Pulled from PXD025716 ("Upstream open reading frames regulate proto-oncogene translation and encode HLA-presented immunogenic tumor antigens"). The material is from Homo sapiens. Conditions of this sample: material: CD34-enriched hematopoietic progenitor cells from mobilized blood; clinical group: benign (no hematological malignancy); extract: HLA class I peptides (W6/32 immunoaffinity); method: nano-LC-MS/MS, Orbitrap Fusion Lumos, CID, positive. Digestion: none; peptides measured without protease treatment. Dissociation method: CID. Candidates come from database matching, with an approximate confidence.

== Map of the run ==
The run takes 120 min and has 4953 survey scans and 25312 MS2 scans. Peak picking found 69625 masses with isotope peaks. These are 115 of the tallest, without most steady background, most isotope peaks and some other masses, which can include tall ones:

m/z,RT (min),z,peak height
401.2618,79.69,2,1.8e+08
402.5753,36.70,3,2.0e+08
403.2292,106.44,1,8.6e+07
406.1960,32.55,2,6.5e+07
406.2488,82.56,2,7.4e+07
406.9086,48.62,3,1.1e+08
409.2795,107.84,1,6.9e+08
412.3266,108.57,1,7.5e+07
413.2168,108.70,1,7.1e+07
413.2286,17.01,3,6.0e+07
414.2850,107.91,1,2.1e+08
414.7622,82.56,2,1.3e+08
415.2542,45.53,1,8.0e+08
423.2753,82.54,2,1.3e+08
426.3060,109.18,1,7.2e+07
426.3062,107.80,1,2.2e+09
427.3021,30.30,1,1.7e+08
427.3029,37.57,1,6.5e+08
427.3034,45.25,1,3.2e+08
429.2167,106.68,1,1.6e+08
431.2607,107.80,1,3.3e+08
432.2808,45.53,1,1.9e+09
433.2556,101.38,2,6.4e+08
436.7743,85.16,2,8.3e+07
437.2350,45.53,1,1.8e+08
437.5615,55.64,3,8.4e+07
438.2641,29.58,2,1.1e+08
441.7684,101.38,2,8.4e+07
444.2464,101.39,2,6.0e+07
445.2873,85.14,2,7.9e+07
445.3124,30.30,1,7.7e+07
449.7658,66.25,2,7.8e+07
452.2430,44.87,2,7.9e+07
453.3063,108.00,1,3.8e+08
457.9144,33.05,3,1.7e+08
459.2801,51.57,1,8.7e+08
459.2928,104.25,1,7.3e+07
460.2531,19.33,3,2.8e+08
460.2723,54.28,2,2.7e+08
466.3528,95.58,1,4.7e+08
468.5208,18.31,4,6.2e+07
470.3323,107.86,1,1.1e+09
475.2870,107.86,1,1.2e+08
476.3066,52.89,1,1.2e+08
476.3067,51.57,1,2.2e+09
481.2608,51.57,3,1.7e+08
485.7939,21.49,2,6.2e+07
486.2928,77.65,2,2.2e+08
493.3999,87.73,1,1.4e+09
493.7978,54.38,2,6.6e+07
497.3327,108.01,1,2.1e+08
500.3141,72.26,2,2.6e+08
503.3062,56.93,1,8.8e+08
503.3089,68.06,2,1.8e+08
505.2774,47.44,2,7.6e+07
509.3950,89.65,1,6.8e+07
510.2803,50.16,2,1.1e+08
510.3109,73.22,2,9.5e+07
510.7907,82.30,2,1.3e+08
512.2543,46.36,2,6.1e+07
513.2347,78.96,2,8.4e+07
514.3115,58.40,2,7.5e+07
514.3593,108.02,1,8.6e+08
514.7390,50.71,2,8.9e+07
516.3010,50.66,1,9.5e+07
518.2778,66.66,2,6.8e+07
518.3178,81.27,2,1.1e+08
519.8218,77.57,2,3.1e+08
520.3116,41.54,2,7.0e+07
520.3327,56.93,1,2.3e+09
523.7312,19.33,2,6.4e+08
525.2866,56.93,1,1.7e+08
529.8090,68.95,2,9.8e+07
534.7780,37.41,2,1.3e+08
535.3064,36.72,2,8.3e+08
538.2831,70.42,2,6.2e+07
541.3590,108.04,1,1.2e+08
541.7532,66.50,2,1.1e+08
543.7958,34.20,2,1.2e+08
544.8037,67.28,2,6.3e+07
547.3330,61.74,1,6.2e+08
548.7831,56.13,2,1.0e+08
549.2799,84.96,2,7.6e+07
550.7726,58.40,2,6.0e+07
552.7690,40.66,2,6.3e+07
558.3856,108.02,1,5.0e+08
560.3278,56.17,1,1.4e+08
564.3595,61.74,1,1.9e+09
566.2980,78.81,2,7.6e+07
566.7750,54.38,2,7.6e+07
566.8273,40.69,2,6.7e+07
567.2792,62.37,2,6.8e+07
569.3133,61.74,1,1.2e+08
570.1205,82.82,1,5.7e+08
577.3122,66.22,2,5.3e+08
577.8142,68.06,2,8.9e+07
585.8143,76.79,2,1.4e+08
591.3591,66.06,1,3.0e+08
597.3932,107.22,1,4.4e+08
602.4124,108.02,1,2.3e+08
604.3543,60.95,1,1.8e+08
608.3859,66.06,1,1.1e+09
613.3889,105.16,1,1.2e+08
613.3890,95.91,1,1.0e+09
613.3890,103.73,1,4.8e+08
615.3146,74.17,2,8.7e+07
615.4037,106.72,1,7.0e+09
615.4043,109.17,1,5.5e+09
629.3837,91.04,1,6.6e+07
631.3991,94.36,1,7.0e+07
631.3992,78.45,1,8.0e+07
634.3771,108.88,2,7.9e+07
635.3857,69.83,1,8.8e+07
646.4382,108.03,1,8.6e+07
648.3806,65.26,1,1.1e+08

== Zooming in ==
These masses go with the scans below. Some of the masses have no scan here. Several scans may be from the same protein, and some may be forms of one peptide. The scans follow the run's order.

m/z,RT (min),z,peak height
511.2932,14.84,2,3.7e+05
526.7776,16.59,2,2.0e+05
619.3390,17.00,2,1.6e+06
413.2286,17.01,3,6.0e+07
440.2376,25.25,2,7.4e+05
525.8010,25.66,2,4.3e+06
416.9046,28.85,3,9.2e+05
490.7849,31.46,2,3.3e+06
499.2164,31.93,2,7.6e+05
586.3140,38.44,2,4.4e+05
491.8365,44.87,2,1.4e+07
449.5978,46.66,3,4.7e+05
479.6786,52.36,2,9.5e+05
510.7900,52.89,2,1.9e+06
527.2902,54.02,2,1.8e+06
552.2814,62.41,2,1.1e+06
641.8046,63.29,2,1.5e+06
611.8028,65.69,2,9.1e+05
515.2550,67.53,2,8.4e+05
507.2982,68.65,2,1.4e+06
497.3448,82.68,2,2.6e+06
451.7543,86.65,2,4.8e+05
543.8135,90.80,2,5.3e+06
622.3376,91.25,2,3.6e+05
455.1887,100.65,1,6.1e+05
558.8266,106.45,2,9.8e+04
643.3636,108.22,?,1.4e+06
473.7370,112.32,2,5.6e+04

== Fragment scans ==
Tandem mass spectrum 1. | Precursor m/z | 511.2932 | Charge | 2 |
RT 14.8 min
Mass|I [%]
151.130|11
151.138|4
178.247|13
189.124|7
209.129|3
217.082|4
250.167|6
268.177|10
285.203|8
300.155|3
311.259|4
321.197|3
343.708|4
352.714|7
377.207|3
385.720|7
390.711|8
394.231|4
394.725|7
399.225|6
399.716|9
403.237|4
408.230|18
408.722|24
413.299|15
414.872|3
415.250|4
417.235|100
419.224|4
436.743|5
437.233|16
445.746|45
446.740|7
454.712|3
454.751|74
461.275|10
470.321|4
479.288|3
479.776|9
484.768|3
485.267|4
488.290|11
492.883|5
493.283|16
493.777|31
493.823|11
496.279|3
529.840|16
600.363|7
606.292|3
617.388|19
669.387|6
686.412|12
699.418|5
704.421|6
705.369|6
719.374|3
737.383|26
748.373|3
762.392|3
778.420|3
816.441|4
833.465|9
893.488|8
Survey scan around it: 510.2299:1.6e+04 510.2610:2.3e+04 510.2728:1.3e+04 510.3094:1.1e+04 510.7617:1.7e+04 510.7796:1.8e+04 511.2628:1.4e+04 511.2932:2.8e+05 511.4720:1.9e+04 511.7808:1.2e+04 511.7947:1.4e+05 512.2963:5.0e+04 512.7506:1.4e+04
Fragment assignments: y2 at 189.124 | y7 at 737.383 | y8 at 893.488 | b2 at 285.203 | b3 at 413.299 | b4 at 470.321 | b5 at 617.388 | b6 at 704.421 | b6²⁺ at 352.714 | b7 at 833.465 | b7²⁺ at 417.235 | b8²⁺ at 445.746 | y3-H2O at 300.155 | y7-H2O at 719.374 | b2-NH3 at 268.177 | b5-NH3 at 600.363 | b6-H2O at 686.412 | b6-H2O²⁺ at 343.708 | b7-NH3 at 816.441 | b7-H2O²⁺ at 408.230 | b7-NH3²⁺ at 408.722 | b8-H2O²⁺ at 436.743 | b8-NH3²⁺ at 437.233 | internal SE at 217.082
Top hit: KRKGFSEGL [0.99]
From: Hepatoma-derived growth factor (HDGF, P51858)

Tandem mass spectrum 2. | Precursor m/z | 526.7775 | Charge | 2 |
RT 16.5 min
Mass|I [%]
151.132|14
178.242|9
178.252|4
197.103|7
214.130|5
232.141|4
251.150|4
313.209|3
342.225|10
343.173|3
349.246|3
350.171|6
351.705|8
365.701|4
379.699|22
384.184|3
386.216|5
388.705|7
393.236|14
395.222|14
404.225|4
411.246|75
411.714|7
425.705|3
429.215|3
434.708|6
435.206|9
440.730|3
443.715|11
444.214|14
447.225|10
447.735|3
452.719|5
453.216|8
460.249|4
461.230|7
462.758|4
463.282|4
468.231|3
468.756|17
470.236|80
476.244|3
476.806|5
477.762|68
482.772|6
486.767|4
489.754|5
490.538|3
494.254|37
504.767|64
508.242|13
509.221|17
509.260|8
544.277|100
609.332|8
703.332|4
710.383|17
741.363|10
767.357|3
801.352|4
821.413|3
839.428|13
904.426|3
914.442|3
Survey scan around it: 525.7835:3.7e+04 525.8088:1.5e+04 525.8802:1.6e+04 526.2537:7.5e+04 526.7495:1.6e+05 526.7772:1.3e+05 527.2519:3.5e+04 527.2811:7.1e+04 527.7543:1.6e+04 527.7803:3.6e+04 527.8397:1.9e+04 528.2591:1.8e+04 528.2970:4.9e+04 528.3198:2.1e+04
Fragment assignments: y5 at 609.332 | y6 at 710.383 | y7 at 839.428 | b2 at 214.130 | b3 at 343.173 | b7²⁺ at 379.699 | b8²⁺ at 461.230 | y7-H2O at 821.413 | y8-NH3²⁺ at 489.754 | b2-NH3 at 197.103 | b7-NH3 at 741.363 | b8-NH3 at 904.426 | b8-NH3²⁺ at 452.719
Top hit: GRETGTRYL [0.90]
From: Chromosome transmission fidelity protein 8 homolog (CHTF8, P0CG13)

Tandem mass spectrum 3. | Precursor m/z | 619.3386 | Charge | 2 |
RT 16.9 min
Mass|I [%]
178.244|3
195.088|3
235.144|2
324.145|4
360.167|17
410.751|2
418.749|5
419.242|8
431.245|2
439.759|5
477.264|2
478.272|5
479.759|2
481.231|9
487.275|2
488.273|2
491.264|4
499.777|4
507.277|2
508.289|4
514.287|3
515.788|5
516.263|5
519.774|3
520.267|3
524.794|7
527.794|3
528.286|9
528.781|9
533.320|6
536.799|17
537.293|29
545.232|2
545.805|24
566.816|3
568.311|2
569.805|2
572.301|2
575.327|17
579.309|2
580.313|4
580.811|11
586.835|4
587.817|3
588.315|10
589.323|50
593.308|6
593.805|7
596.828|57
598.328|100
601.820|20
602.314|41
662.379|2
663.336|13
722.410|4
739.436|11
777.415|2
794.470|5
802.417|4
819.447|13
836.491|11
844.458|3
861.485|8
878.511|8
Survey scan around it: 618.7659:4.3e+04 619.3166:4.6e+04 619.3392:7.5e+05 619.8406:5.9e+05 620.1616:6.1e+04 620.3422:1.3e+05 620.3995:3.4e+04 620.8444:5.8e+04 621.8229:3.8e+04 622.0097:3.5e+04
Fragment assignments: y3 at 360.167 | y4 at 516.263 | y5 at 663.336 | y7²⁺ at 488.273 | y8²⁺ at 569.805 | b3 at 419.242 | b5 at 722.410 | b6 at 878.511 | b6²⁺ at 439.759 | b7²⁺ at 508.289 | b8²⁺ at 536.799 | y6-NH3 at 802.417 | y7-NH3²⁺ at 479.759 | b6-NH3 at 861.485 | b6-NH3²⁺ at 431.245 | b7-NH3²⁺ at 499.777 | b8-H2O²⁺ at 527.794 | b8-NH3²⁺ at 528.286 | a2 at 235.144
Top hit: VYRRFRHGF [0.99]
From: Large ribosomal subunit protein eL37 (RPL37, P61927)

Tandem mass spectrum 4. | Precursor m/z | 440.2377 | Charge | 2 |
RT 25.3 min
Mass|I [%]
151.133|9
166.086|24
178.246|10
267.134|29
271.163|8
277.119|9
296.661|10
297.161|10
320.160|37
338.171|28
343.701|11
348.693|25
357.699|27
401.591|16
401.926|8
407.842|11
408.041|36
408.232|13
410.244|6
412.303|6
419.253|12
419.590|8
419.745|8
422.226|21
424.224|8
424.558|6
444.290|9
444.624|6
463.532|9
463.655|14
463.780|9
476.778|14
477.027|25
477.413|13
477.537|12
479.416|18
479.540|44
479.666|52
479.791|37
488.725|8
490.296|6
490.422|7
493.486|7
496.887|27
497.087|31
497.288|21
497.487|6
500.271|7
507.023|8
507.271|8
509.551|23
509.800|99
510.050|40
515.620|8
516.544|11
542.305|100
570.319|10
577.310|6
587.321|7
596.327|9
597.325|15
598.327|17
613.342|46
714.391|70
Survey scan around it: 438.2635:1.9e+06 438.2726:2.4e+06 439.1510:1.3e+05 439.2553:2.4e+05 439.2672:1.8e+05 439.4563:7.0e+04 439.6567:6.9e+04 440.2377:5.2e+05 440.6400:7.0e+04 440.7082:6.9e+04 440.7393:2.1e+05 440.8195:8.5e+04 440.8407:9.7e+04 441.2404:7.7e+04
Fragment assignments: y1 at 166.086 | y2 at 267.134 | y3 at 338.171 | b6 at 542.305 | b7 at 613.342 | b8 at 714.391 | b8²⁺ at 357.699 | y3-H2O at 320.160 | b8-H2O²⁺ at 348.693
Top hit: ARSAGVATF [0.80] / TGRGGLATF [0.10]
From: Dipeptidyl peptidase 8 (DPP8, Q6V1X1), if the peptide is right

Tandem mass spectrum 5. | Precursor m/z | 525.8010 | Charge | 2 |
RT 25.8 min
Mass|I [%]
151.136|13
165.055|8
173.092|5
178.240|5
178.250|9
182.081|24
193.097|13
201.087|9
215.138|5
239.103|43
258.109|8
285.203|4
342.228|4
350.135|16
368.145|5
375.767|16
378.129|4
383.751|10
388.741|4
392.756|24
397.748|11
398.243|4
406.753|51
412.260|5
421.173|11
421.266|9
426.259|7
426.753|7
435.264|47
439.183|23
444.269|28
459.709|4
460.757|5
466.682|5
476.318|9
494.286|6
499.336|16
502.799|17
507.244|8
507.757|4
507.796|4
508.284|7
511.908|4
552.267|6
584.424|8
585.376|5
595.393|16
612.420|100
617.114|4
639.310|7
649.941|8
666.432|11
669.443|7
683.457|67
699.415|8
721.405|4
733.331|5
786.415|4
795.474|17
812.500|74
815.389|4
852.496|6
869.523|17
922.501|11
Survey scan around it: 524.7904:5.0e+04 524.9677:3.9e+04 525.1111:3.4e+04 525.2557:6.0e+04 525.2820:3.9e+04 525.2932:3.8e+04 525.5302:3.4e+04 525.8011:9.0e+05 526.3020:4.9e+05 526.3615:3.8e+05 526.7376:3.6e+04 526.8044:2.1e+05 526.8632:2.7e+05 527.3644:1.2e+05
Fragment assignments: y1 at 182.081 | y2 at 239.103 | y3 at 368.145 | y4 at 439.183 | y5 at 552.267 | y8 at 922.501 | b2 at 285.203 | b4 at 499.336 | b5 at 612.420 | b6 at 683.457 | b6²⁺ at 342.228 | b7 at 812.500 | b7²⁺ at 406.753 | b8 at 869.523 | b8²⁺ at 435.264 | y3-H2O at 350.135 | y4-H2O at 421.173 | b5-NH3 at 595.393 | b6-NH3 at 666.432 | b7-NH3 at 795.474 | b7-H2O²⁺ at 397.748 | b7-NH3²⁺ at 398.243 | b8-NH3 at 852.496 | b8-H2O²⁺ at 426.259 | b8-NH3²⁺ at 426.753 | a5 at 584.424 | internal AE-CO at 173.092 | internal AE at 201.087 | internal TL at 215.138 | internal AEG at 258.109
Top hit: KRTLIAEGY [0.99]
From: Cyclic AMP-responsive element-binding protein 3-like protein 1 (CREB3L1, Q96BA8) (or a close relative)

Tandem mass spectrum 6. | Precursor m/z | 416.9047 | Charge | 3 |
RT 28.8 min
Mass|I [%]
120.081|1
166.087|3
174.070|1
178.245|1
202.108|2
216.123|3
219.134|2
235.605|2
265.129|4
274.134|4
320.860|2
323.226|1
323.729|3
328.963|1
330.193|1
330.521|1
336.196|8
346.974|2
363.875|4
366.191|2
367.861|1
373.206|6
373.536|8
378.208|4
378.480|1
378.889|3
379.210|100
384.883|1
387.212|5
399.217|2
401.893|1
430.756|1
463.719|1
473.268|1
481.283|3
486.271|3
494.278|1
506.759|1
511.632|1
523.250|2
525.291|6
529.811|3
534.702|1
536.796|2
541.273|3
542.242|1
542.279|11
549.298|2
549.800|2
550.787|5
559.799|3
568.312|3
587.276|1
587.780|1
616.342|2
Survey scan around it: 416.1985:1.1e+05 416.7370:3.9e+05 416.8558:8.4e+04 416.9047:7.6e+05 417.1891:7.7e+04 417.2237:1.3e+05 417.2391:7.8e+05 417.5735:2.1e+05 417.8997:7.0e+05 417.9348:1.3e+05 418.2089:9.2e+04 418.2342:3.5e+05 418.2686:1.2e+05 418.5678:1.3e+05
Fragment assignments: nothing assigned
Top hit: not identified

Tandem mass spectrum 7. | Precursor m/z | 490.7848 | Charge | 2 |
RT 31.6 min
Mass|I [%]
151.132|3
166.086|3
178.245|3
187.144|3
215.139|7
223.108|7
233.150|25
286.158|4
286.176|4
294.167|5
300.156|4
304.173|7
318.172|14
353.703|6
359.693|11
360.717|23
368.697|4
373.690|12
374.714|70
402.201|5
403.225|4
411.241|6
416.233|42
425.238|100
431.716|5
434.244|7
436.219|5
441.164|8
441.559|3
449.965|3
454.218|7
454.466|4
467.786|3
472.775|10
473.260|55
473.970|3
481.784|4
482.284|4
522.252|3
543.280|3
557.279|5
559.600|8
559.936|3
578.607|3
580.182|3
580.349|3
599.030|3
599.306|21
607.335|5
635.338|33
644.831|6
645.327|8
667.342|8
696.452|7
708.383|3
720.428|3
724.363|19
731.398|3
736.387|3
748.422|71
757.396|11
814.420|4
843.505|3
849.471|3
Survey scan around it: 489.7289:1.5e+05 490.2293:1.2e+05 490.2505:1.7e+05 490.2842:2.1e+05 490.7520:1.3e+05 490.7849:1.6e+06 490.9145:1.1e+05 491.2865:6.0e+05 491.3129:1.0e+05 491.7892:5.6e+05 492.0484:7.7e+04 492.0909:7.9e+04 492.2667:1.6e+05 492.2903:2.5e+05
Fragment assignments: y2 at 233.150 | y8 at 843.505 | b2 at 294.167 | b5 at 522.252 | b6 at 635.338 | b6²⁺ at 318.172 | b7 at 748.422 | b7²⁺ at 374.714 | b8 at 849.471 | b8²⁺ at 425.238 | y2-H2O at 215.139 | b7-NH3 at 731.398 | b8-H2O²⁺ at 416.233 | a7 at 720.428 | p-H2O²⁺ at 481.784 | p-H2O²⁺ isotope at 482.284
Top hit: HRNGGLITL [0.99]
From: Vacuolar-sorting protein SNF8 (SNF8, Q96H20)

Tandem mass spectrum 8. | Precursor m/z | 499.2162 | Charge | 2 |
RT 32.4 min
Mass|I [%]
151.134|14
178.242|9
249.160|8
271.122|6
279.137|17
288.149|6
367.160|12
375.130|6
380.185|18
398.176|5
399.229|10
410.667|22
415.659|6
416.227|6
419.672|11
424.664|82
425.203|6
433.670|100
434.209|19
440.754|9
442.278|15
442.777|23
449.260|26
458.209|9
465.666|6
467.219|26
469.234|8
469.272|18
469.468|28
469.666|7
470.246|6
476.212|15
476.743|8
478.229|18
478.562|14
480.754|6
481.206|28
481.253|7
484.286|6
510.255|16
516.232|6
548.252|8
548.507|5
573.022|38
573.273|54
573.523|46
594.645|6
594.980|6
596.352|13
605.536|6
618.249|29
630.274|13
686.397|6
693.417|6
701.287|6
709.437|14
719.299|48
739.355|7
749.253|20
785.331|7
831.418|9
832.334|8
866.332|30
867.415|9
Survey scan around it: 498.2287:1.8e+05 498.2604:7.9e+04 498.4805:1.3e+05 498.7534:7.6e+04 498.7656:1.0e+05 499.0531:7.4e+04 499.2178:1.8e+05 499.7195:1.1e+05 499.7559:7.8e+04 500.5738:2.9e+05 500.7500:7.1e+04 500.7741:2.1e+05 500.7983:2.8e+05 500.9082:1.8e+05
Fragment assignments: nothing assigned
Top hit: unknown

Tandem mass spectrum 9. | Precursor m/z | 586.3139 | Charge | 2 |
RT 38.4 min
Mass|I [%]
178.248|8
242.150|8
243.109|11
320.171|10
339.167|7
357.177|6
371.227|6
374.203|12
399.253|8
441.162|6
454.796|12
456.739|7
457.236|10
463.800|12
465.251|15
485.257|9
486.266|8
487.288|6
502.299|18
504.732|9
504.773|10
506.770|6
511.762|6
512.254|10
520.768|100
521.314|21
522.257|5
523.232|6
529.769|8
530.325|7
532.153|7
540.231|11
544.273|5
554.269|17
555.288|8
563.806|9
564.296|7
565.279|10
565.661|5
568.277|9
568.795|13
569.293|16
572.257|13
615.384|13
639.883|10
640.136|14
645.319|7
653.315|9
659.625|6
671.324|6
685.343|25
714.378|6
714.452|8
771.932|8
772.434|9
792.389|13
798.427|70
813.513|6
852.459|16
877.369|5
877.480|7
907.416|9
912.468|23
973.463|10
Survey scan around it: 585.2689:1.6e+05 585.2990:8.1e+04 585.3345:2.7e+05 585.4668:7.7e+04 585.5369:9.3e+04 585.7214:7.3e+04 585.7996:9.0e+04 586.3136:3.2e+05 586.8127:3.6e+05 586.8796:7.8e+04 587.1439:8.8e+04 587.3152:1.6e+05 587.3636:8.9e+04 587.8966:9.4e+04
Fragment assignments: y3 at 374.203 | y4 at 487.288 | y7 at 852.459 | b2 at 320.171 | b3 at 457.236 | b4 at 572.257 | b5 at 685.343 | b6 at 798.427 | b7 at 912.468 | b7²⁺ at 456.739 | b8²⁺ at 520.768 | y2-H2O at 242.150 | y3-NH3 at 357.177 | b8-H2O²⁺ at 511.762 | b8-NH3²⁺ at 512.254 | internal NQ at 243.109
Top hit: YRHDLINQL [0.99]
From: Ubiquitin carboxyl-terminal hydrolase 9X (USP9X, Q93008) (or a close relative)
Probably mixed in: AEKNTTFDTF (2+), giving b5 at 544.273 | b6 at 645.319 | b7 at 792.389 | b8 at 907.416 | y8 at 973.463

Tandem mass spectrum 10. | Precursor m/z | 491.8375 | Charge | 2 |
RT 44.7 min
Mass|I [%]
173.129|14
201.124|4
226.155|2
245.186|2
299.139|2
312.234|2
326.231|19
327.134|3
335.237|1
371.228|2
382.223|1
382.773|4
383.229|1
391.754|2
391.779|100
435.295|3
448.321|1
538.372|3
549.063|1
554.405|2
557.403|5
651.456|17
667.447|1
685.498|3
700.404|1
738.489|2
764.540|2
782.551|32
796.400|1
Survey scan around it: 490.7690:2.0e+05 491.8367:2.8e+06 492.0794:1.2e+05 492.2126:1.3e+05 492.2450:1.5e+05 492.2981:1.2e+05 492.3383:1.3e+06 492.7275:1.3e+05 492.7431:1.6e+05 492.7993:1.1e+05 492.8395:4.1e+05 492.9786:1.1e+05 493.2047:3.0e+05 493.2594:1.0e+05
Fragment assignments: y2 at 245.186 | y5 at 557.403 | y6 at 685.498 | y7 at 782.551 | y7²⁺ at 391.779 | y8²⁺ at 448.321 | b2 at 201.124 | b6 at 667.447 | b7 at 738.489 | a2 at 173.129 | internal PK at 226.155 | internal PKKLA at 538.372 | internal PKKLAL at 651.456
Top hit: SLPKKLALL [0.99]
From: Leydig cell tumor 10 kDa protein homolog (C19orf53, Q9UNZ5)

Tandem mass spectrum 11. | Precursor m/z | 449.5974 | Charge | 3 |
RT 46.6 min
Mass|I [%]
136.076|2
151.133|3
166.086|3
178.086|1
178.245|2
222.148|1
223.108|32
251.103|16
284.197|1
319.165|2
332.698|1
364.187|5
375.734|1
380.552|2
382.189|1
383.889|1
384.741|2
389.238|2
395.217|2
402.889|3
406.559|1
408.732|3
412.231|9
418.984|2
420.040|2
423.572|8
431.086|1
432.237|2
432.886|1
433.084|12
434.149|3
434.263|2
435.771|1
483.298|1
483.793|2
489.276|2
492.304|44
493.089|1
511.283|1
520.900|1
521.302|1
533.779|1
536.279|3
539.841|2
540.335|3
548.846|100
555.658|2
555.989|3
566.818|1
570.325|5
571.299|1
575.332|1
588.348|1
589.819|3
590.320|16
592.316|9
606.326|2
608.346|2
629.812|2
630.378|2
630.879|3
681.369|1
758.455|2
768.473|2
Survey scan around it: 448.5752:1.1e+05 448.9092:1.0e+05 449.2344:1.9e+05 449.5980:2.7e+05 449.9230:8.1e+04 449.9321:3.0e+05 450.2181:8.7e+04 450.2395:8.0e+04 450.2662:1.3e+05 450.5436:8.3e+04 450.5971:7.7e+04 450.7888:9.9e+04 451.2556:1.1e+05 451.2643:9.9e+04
Fragment assignments: y4 at 489.276 | y5 at 588.348 | y7 at 758.455 | y9²⁺ at 492.304 | y10²⁺ at 548.846 | y11²⁺ at 630.378 | b2 at 251.103 | b3 at 364.187 | b11²⁺ at 608.346 | y9-H2O²⁺ at 483.298 | y9-NH3²⁺ at 483.793 | y10-H2O²⁺ at 539.841 | y10-NH3²⁺ at 540.335 | a2 at 223.108 | imm. Y at 136.076 | y11²⁺ isotope at 630.879
Top hit: SYIPKGLVRNSI [0.99]
From: Pleckstrin homology domain-containing family G member 3 (PLEKHG3, A1L390)

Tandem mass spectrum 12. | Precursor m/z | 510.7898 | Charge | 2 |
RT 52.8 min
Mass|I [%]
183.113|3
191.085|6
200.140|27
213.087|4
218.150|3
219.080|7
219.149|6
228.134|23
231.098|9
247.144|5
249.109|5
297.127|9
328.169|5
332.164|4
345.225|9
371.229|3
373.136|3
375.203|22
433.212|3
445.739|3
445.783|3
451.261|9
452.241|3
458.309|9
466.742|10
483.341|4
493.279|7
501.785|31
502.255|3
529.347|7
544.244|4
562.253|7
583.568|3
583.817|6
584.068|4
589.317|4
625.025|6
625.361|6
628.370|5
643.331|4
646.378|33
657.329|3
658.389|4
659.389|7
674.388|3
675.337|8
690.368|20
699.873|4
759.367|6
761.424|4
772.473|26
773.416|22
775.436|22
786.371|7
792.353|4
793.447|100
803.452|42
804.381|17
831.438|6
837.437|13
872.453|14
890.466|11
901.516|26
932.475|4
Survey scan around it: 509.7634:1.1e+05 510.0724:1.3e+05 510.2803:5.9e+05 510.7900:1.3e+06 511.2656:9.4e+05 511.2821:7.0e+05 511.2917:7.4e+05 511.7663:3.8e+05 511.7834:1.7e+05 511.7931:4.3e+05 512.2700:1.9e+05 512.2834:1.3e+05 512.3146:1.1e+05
Fragment assignments: y2 at 249.109 | y6 at 646.378 | y7 at 793.447 | b2 at 228.134 | b3 at 375.203 | b6 at 659.389 | b7 at 772.473 | b8 at 901.516 | b8²⁺ at 451.261 | y2-H2O at 231.098 | y6-H2O at 628.370 | y7-H2O at 775.436 | a2 at 200.140 | p-H2O²⁺ at 501.785
Top hit: NLFGKVIET [0.99]
From: Nuclear factor NF-kappa-B p105 subunit (NFKB1, P19838)
Probably mixed in: VFDEAIRAV (2+), giving b2 at 247.144 | y3 at 345.225 | y4 at 458.309 | y5 at 529.347 | b5 at 562.253 | y6 at 658.389 | b6 at 675.337 | y7 at 773.416 | b7 at 831.438

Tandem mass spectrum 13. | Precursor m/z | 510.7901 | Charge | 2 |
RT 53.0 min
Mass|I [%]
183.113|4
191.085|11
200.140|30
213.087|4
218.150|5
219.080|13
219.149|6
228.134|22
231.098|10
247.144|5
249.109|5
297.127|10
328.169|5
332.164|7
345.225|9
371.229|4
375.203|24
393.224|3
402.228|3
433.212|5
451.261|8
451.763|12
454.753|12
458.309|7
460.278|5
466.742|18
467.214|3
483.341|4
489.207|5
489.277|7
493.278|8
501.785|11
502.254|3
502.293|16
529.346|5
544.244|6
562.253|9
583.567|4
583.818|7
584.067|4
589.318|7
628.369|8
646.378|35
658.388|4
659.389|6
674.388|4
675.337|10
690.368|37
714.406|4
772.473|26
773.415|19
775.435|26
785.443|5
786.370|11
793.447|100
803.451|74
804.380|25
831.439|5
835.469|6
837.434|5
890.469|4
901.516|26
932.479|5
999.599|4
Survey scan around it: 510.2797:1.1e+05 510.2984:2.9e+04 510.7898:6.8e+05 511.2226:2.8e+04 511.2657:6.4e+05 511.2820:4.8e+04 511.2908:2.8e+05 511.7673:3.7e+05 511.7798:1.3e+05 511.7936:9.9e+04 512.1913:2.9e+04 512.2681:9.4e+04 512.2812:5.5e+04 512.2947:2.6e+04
The same precursor as scan 12 and at about the same time. Recurring here: scan 12's b3, b6, b7, b8, b8²⁺, y2, y6 and y7.
Fragment assignments: y2 at 249.109 | y6 at 646.378 | y7 at 793.447 | b2 at 228.134 | b3 at 375.203 | b6 at 659.389 | b7 at 772.473 | b8 at 901.516 | b8²⁺ at 451.261 | y2-H2O at 231.098 | y6-H2O at 628.369 | y7-H2O at 775.435 | a2 at 200.140 | p-H2O²⁺ at 501.785
Top hit: NLFGKVIET [0.99]
From: Nuclear factor NF-kappa-B p105 subunit (NFKB1, P19838)
Probably mixed in: VFDEAIRAV (2+), giving b2 at 247.144 | y3 at 345.225 | y4 at 458.309 | y5 at 529.346 | b5 at 562.253 | y6 at 658.388 | b6 at 675.337 | y7 at 773.415 | b7 at 831.439

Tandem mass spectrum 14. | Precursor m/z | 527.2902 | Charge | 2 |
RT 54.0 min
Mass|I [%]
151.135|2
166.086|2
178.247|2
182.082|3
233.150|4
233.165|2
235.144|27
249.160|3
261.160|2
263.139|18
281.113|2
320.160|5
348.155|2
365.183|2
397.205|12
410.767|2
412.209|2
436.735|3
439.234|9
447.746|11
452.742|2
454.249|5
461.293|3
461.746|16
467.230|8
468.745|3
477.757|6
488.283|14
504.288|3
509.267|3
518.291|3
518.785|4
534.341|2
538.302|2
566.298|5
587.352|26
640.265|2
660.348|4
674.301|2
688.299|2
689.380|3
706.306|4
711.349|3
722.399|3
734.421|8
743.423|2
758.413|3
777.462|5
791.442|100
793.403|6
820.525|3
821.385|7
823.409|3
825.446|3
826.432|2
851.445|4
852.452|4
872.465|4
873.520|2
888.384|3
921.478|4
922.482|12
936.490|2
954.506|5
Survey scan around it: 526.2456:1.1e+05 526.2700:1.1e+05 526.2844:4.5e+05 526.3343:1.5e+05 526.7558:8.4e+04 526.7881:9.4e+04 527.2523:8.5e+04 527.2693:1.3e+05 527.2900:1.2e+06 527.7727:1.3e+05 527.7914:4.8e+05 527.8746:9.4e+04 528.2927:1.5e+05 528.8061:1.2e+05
Fragment assignments: y4 at 488.283 | y5 at 587.352 | y6 at 734.421 | y7 at 791.442 | y8 at 954.506 | y8²⁺ at 477.757 | b2 at 263.139 | b3 at 320.160 | b4 at 467.230 | b5 at 566.298 | b6 at 722.399 | b7 at 851.445 | b8 at 922.482 | b8²⁺ at 461.746 | y8-H2O at 936.490 | b8-H2O²⁺ at 452.742 | a2 at 235.144 | a4 at 439.234 | a5 at 538.302 | b7 isotope at 852.452
Top hit: VYGFVREAL [0.99]
From: UBX domain-containing protein 6 (UBXN6, Q9BZV1)

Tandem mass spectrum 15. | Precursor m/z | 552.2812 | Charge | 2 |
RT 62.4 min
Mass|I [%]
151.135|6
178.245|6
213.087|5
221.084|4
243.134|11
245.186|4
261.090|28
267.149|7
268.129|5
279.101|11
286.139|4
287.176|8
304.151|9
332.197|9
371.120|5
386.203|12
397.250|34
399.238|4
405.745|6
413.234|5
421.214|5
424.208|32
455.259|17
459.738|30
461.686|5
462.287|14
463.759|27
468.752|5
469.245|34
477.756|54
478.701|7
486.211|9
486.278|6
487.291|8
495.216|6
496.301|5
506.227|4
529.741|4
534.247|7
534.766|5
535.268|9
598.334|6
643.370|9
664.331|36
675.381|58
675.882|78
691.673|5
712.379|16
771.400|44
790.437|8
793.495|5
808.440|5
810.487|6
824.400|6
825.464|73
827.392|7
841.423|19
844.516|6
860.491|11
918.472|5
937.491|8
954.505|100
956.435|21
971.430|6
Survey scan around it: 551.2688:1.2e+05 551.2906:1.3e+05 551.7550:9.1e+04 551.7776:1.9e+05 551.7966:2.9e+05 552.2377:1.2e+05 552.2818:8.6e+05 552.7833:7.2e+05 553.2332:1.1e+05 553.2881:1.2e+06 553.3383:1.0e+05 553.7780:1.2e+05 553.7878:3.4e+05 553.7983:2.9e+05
Fragment assignments: y2 at 279.101 | y4 at 506.227 | b5 at 598.334 | b6 at 712.379 | b7 at 825.464 | b7²⁺ at 413.234 | b8 at 954.505 | b8²⁺ at 477.756 | y2-H2O at 261.090 | b7-NH3 at 808.440 | b8-H2O²⁺ at 468.752 | b8-NH3²⁺ at 469.245
Top hit: FLHSLNIEM [0.99]
From: Histone lysine demethylase PHF8 (PHF8, Q9UPP1)

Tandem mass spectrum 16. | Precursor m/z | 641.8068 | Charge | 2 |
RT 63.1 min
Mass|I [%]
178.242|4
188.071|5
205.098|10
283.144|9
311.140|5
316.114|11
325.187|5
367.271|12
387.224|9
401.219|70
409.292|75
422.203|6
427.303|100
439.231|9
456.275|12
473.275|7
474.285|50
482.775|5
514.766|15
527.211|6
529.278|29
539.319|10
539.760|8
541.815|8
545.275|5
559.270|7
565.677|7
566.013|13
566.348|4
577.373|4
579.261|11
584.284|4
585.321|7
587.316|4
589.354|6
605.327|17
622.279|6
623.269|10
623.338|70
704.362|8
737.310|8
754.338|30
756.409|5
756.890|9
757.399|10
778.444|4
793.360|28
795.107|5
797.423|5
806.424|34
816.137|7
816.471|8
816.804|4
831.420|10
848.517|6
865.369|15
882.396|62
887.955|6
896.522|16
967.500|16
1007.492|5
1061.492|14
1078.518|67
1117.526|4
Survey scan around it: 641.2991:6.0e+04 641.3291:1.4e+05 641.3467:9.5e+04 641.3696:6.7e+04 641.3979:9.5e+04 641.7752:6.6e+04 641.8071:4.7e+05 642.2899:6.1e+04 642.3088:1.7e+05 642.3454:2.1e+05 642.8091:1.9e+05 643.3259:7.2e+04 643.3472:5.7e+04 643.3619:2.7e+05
Fragment assignments: y1 at 205.098 | y3 at 401.219 | y4 at 529.278 | y6 at 756.409 | y8 at 967.500 | b3 at 316.114 | b5 at 527.211 | b7 at 754.338 | b8 at 882.396 | b10 at 1078.518 | b6-H2O at 622.279 | b6-NH3 at 623.269 | b7-NH3 at 737.310 | b8-NH3 at 865.369 | b10-NH3 at 1061.492 | internal PNL at 325.187 | internal PNLN at 439.231
Top hit: AEDPNLNQPVW [0.99]
From: Centrosome-associated protein 350 (CEP350, Q5VT06)

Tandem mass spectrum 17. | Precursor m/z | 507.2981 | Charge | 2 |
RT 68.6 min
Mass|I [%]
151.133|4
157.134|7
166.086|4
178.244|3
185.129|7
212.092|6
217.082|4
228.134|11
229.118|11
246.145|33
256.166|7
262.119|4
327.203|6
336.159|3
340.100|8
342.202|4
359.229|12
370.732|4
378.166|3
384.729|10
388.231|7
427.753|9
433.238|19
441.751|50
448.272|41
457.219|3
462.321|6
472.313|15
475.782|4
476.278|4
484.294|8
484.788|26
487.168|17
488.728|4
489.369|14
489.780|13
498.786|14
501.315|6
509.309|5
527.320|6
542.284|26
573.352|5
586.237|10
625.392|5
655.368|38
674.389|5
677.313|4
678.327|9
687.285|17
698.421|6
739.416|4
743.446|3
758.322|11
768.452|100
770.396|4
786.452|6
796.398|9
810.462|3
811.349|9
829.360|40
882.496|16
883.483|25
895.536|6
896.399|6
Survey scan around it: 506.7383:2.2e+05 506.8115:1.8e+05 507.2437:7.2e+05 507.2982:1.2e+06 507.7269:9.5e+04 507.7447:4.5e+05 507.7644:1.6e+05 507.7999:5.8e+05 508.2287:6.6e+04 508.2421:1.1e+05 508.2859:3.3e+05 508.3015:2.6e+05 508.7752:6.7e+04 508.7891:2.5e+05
Fragment assignments: y2 at 246.145 | y3 at 359.229 | y4 at 472.313 | y7 at 786.452 | b5 at 542.284 | b6 at 655.368 | b7 at 768.452 | b7²⁺ at 384.729 | b8 at 882.496 | b8²⁺ at 441.751 | y2-H2O at 228.134 | y2-NH3 at 229.118 | y3-NH3 at 342.202 | b8-NH3²⁺ at 433.238 | p-NH3²⁺ at 498.786
Top hit: ARAGWLLNL [0.99]
From: Megakaryocyte-associated tyrosine-protein kinase (MATK, P42679)

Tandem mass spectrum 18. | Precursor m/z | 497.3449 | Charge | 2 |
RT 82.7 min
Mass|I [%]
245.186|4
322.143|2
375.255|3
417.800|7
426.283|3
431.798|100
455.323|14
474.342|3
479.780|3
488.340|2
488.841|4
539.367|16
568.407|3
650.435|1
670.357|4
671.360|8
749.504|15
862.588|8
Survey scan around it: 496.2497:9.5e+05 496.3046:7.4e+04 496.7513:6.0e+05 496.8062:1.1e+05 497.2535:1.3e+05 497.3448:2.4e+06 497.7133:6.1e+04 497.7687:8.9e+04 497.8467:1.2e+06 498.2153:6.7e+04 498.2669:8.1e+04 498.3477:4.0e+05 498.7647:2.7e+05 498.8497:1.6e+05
Fragment assignments: y2 at 245.186 | y4 at 455.323 | y5 at 568.407 | b4 at 426.283 | b5 at 539.367 | b7 at 749.504 | b7²⁺ at 375.255 | b8 at 862.588 | b8²⁺ at 431.798 | p-H2O²⁺ at 488.340
Top hit: GRLVLPLLL [0.99]
From: Testican-2 (SPOCK2, Q92563)

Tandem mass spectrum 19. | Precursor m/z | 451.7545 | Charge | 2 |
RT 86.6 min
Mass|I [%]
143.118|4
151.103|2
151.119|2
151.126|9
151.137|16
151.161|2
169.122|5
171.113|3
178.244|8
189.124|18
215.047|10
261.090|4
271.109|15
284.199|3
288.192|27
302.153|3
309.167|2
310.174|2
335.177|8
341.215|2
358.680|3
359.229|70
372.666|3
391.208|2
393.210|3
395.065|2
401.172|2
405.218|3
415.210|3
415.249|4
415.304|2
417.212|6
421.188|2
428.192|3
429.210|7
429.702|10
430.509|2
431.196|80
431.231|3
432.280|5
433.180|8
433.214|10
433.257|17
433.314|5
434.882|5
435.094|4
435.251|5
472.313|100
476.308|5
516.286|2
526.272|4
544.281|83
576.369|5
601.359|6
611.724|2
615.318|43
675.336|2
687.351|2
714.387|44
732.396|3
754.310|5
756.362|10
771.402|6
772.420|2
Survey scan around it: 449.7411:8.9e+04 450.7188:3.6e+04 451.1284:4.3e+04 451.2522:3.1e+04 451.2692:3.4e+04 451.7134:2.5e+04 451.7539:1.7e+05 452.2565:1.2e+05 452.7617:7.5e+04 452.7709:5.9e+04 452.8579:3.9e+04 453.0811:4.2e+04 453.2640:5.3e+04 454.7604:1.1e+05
Fragment assignments: y2 at 189.124 | y3 at 288.192 | y4 at 359.229 | y5 at 472.313 | y6 at 601.359 | y7 at 732.396 | b2 at 171.113 | b3 at 302.153 | b4 at 431.196 | b5 at 544.281 | b6 at 615.318 | b7 at 714.387 | b8 at 771.402 | b5-H2O at 526.272 | a2 at 143.118 | a5 at 516.286 | internal ME at 261.090 | internal LAV at 284.199
Top hit: GIMELAVGL [0.99]
From: Cytochrome c oxidase subunit 8A, mitochondrial (COX8A, P10176)

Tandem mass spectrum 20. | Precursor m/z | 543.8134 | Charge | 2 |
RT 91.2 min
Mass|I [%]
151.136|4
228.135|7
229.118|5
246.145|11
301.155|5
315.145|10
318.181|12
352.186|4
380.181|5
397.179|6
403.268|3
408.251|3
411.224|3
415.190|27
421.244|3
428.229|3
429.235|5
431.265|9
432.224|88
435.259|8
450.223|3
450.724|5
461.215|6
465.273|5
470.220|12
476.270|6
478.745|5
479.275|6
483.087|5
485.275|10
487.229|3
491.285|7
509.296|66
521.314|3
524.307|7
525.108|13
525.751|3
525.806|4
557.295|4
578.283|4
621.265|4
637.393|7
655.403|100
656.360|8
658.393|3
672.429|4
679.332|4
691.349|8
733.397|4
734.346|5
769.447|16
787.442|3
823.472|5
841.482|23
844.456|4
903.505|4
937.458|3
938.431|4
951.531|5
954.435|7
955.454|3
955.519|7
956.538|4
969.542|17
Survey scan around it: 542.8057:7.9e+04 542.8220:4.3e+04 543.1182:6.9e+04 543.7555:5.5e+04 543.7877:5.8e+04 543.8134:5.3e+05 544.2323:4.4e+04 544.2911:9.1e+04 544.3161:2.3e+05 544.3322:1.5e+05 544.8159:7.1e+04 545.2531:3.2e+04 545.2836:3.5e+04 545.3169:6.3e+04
Fragment assignments: y2 at 246.145 | y3 at 432.224 | y5 at 658.393 | y6 at 787.442 | b4 at 429.235 | b6 at 655.403 | b7 at 841.482 | b8 at 969.542 | y2-H2O at 228.135 | y2-NH3 at 229.118 | b4-H2O at 411.224 | b5-H2O at 524.307 | b6-H2O at 637.393 | b7-H2O at 823.472 | b8-H2O at 951.531 | internal WQ at 315.145 | internal LWQ at 428.229
Top hit: VLSELLWQV [0.99]
From: Ubiquitin carboxyl-terminal hydrolase 9X (USP9X, Q93008) (or a close relative)

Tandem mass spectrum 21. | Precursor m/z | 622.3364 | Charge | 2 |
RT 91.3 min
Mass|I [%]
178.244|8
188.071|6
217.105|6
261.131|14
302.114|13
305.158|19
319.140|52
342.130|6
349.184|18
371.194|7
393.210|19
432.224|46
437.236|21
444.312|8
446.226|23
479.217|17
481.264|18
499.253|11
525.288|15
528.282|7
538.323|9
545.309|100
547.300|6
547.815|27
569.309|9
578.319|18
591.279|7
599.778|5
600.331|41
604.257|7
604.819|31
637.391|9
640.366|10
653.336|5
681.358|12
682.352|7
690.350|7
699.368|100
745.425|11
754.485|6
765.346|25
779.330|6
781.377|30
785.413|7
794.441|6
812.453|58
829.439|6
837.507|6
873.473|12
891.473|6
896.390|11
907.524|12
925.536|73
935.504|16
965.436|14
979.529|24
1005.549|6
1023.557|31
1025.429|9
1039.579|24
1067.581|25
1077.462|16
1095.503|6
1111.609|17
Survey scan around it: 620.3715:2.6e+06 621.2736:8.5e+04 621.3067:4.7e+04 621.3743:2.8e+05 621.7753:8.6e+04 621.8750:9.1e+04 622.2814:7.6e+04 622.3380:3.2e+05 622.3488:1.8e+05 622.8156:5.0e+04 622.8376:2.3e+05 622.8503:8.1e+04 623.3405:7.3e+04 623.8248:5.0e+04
Fragment assignments: y2 at 319.140 | y3 at 432.224 | y4 at 545.309 | y6 at 745.425 | b3 at 371.194 | b4 at 499.253 | b6 at 699.368 | b7 at 812.453 | b8 at 925.536 | b9 at 1039.579 | y2-NH3 at 302.114 | y4-NH3 at 528.282 | b6-H2O at 681.358 | b7-H2O at 794.441 | b8-H2O at 907.524
Top hit: QEIQSLLINW [0.99]
From: Pleckstrin homology domain-containing family G member 3 (PLEKHG3, A1L390)

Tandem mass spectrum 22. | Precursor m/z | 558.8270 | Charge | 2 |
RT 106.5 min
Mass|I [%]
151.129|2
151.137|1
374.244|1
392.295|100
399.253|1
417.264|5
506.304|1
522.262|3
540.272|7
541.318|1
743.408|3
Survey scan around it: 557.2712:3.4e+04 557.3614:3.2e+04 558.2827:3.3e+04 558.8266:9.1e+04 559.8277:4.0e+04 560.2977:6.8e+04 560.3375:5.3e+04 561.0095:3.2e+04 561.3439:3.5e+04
Fragment assignments: y7 at 743.408 | b3 at 374.244
Top hit: FLLPAGWILS [0.60]
From: Cytochrome c oxidase subunit 8A, mitochondrial (COX8A, P10176), if the peptide is right

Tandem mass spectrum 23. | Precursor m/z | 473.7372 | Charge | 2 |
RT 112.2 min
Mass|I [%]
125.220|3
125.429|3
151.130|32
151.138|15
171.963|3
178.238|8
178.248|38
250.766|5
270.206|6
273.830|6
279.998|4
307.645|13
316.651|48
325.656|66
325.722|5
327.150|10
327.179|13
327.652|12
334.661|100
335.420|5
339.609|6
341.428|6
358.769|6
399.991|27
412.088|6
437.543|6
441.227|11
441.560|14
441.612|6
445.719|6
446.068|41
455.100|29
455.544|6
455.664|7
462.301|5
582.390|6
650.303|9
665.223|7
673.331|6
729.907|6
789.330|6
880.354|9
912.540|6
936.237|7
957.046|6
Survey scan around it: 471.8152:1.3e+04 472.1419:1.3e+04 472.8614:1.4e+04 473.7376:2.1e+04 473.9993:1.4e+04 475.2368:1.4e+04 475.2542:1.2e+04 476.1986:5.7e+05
Fragment assignments: nothing assigned
Top hit: no reliable match

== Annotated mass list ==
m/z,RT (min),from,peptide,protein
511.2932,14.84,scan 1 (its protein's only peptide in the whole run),KRKGFSEGL,HDGF (rests on one peptide)
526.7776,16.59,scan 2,GRETGTRYL,CHTF8
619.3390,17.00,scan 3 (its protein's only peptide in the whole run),VYRRFRHGF,RPL37 (rests on one peptide)
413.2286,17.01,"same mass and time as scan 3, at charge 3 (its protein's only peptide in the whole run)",VYRRFRHGF,RPL37 (rests on one peptide)
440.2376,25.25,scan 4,ARSAGVATF (uncertain),"DPP8, if the peptide is right"
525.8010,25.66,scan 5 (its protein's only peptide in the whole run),KRTLIAEGY,CREB3L1 (or a close relative) (rests on one peptide)
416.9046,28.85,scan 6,unknown,-
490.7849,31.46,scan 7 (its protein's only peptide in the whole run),HRNGGLITL,SNF8 (rests on one peptide)
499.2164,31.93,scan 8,unknown,-
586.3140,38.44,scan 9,YRHDLINQL,USP9X (or a close relative)
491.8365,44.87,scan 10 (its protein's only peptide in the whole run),SLPKKLALL,C19orf53 (rests on one peptide)
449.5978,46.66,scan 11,SYIPKGLVRNSI,PLEKHG3
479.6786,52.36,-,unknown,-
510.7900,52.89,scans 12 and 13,NLFGKVIET,NFKB1
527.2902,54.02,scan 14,VYGFVREAL,UBXN6
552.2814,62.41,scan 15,FLHSLNIEM,PHF8
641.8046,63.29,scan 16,AEDPNLNQPVW,CEP350
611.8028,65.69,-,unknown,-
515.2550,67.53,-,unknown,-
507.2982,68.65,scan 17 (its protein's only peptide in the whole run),ARAGWLLNL,MATK (rests on one peptide)
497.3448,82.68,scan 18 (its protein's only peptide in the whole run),GRLVLPLLL,SPOCK2 (rests on one peptide)
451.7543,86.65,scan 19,GIMELAVGL,COX8A
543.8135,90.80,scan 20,VLSELLWQV,USP9X (or a close relative)
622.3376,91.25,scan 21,QEIQSLLINW,PLEKHG3
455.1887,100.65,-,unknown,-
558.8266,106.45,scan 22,FLLPAGWILS (uncertain),"COX8A, if the peptide is right"
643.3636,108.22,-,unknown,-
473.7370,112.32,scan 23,unknown,-

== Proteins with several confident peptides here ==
- Scans 9 and 20: 2 peptides of Ubiquitin carboxyl-terminal hydrolase 9X (USP9X, Q93008). These scans cover residues 598-606 and 2317-2325 of its 2554 residues. Each could also come from a close relative.
- Scans 11 and 21: 2 peptides of Pleckstrin homology domain-containing family G member 3 (PLEKHG3, A1L390). These scans cover residues 283-292 and 743-754 of its 1219 residues.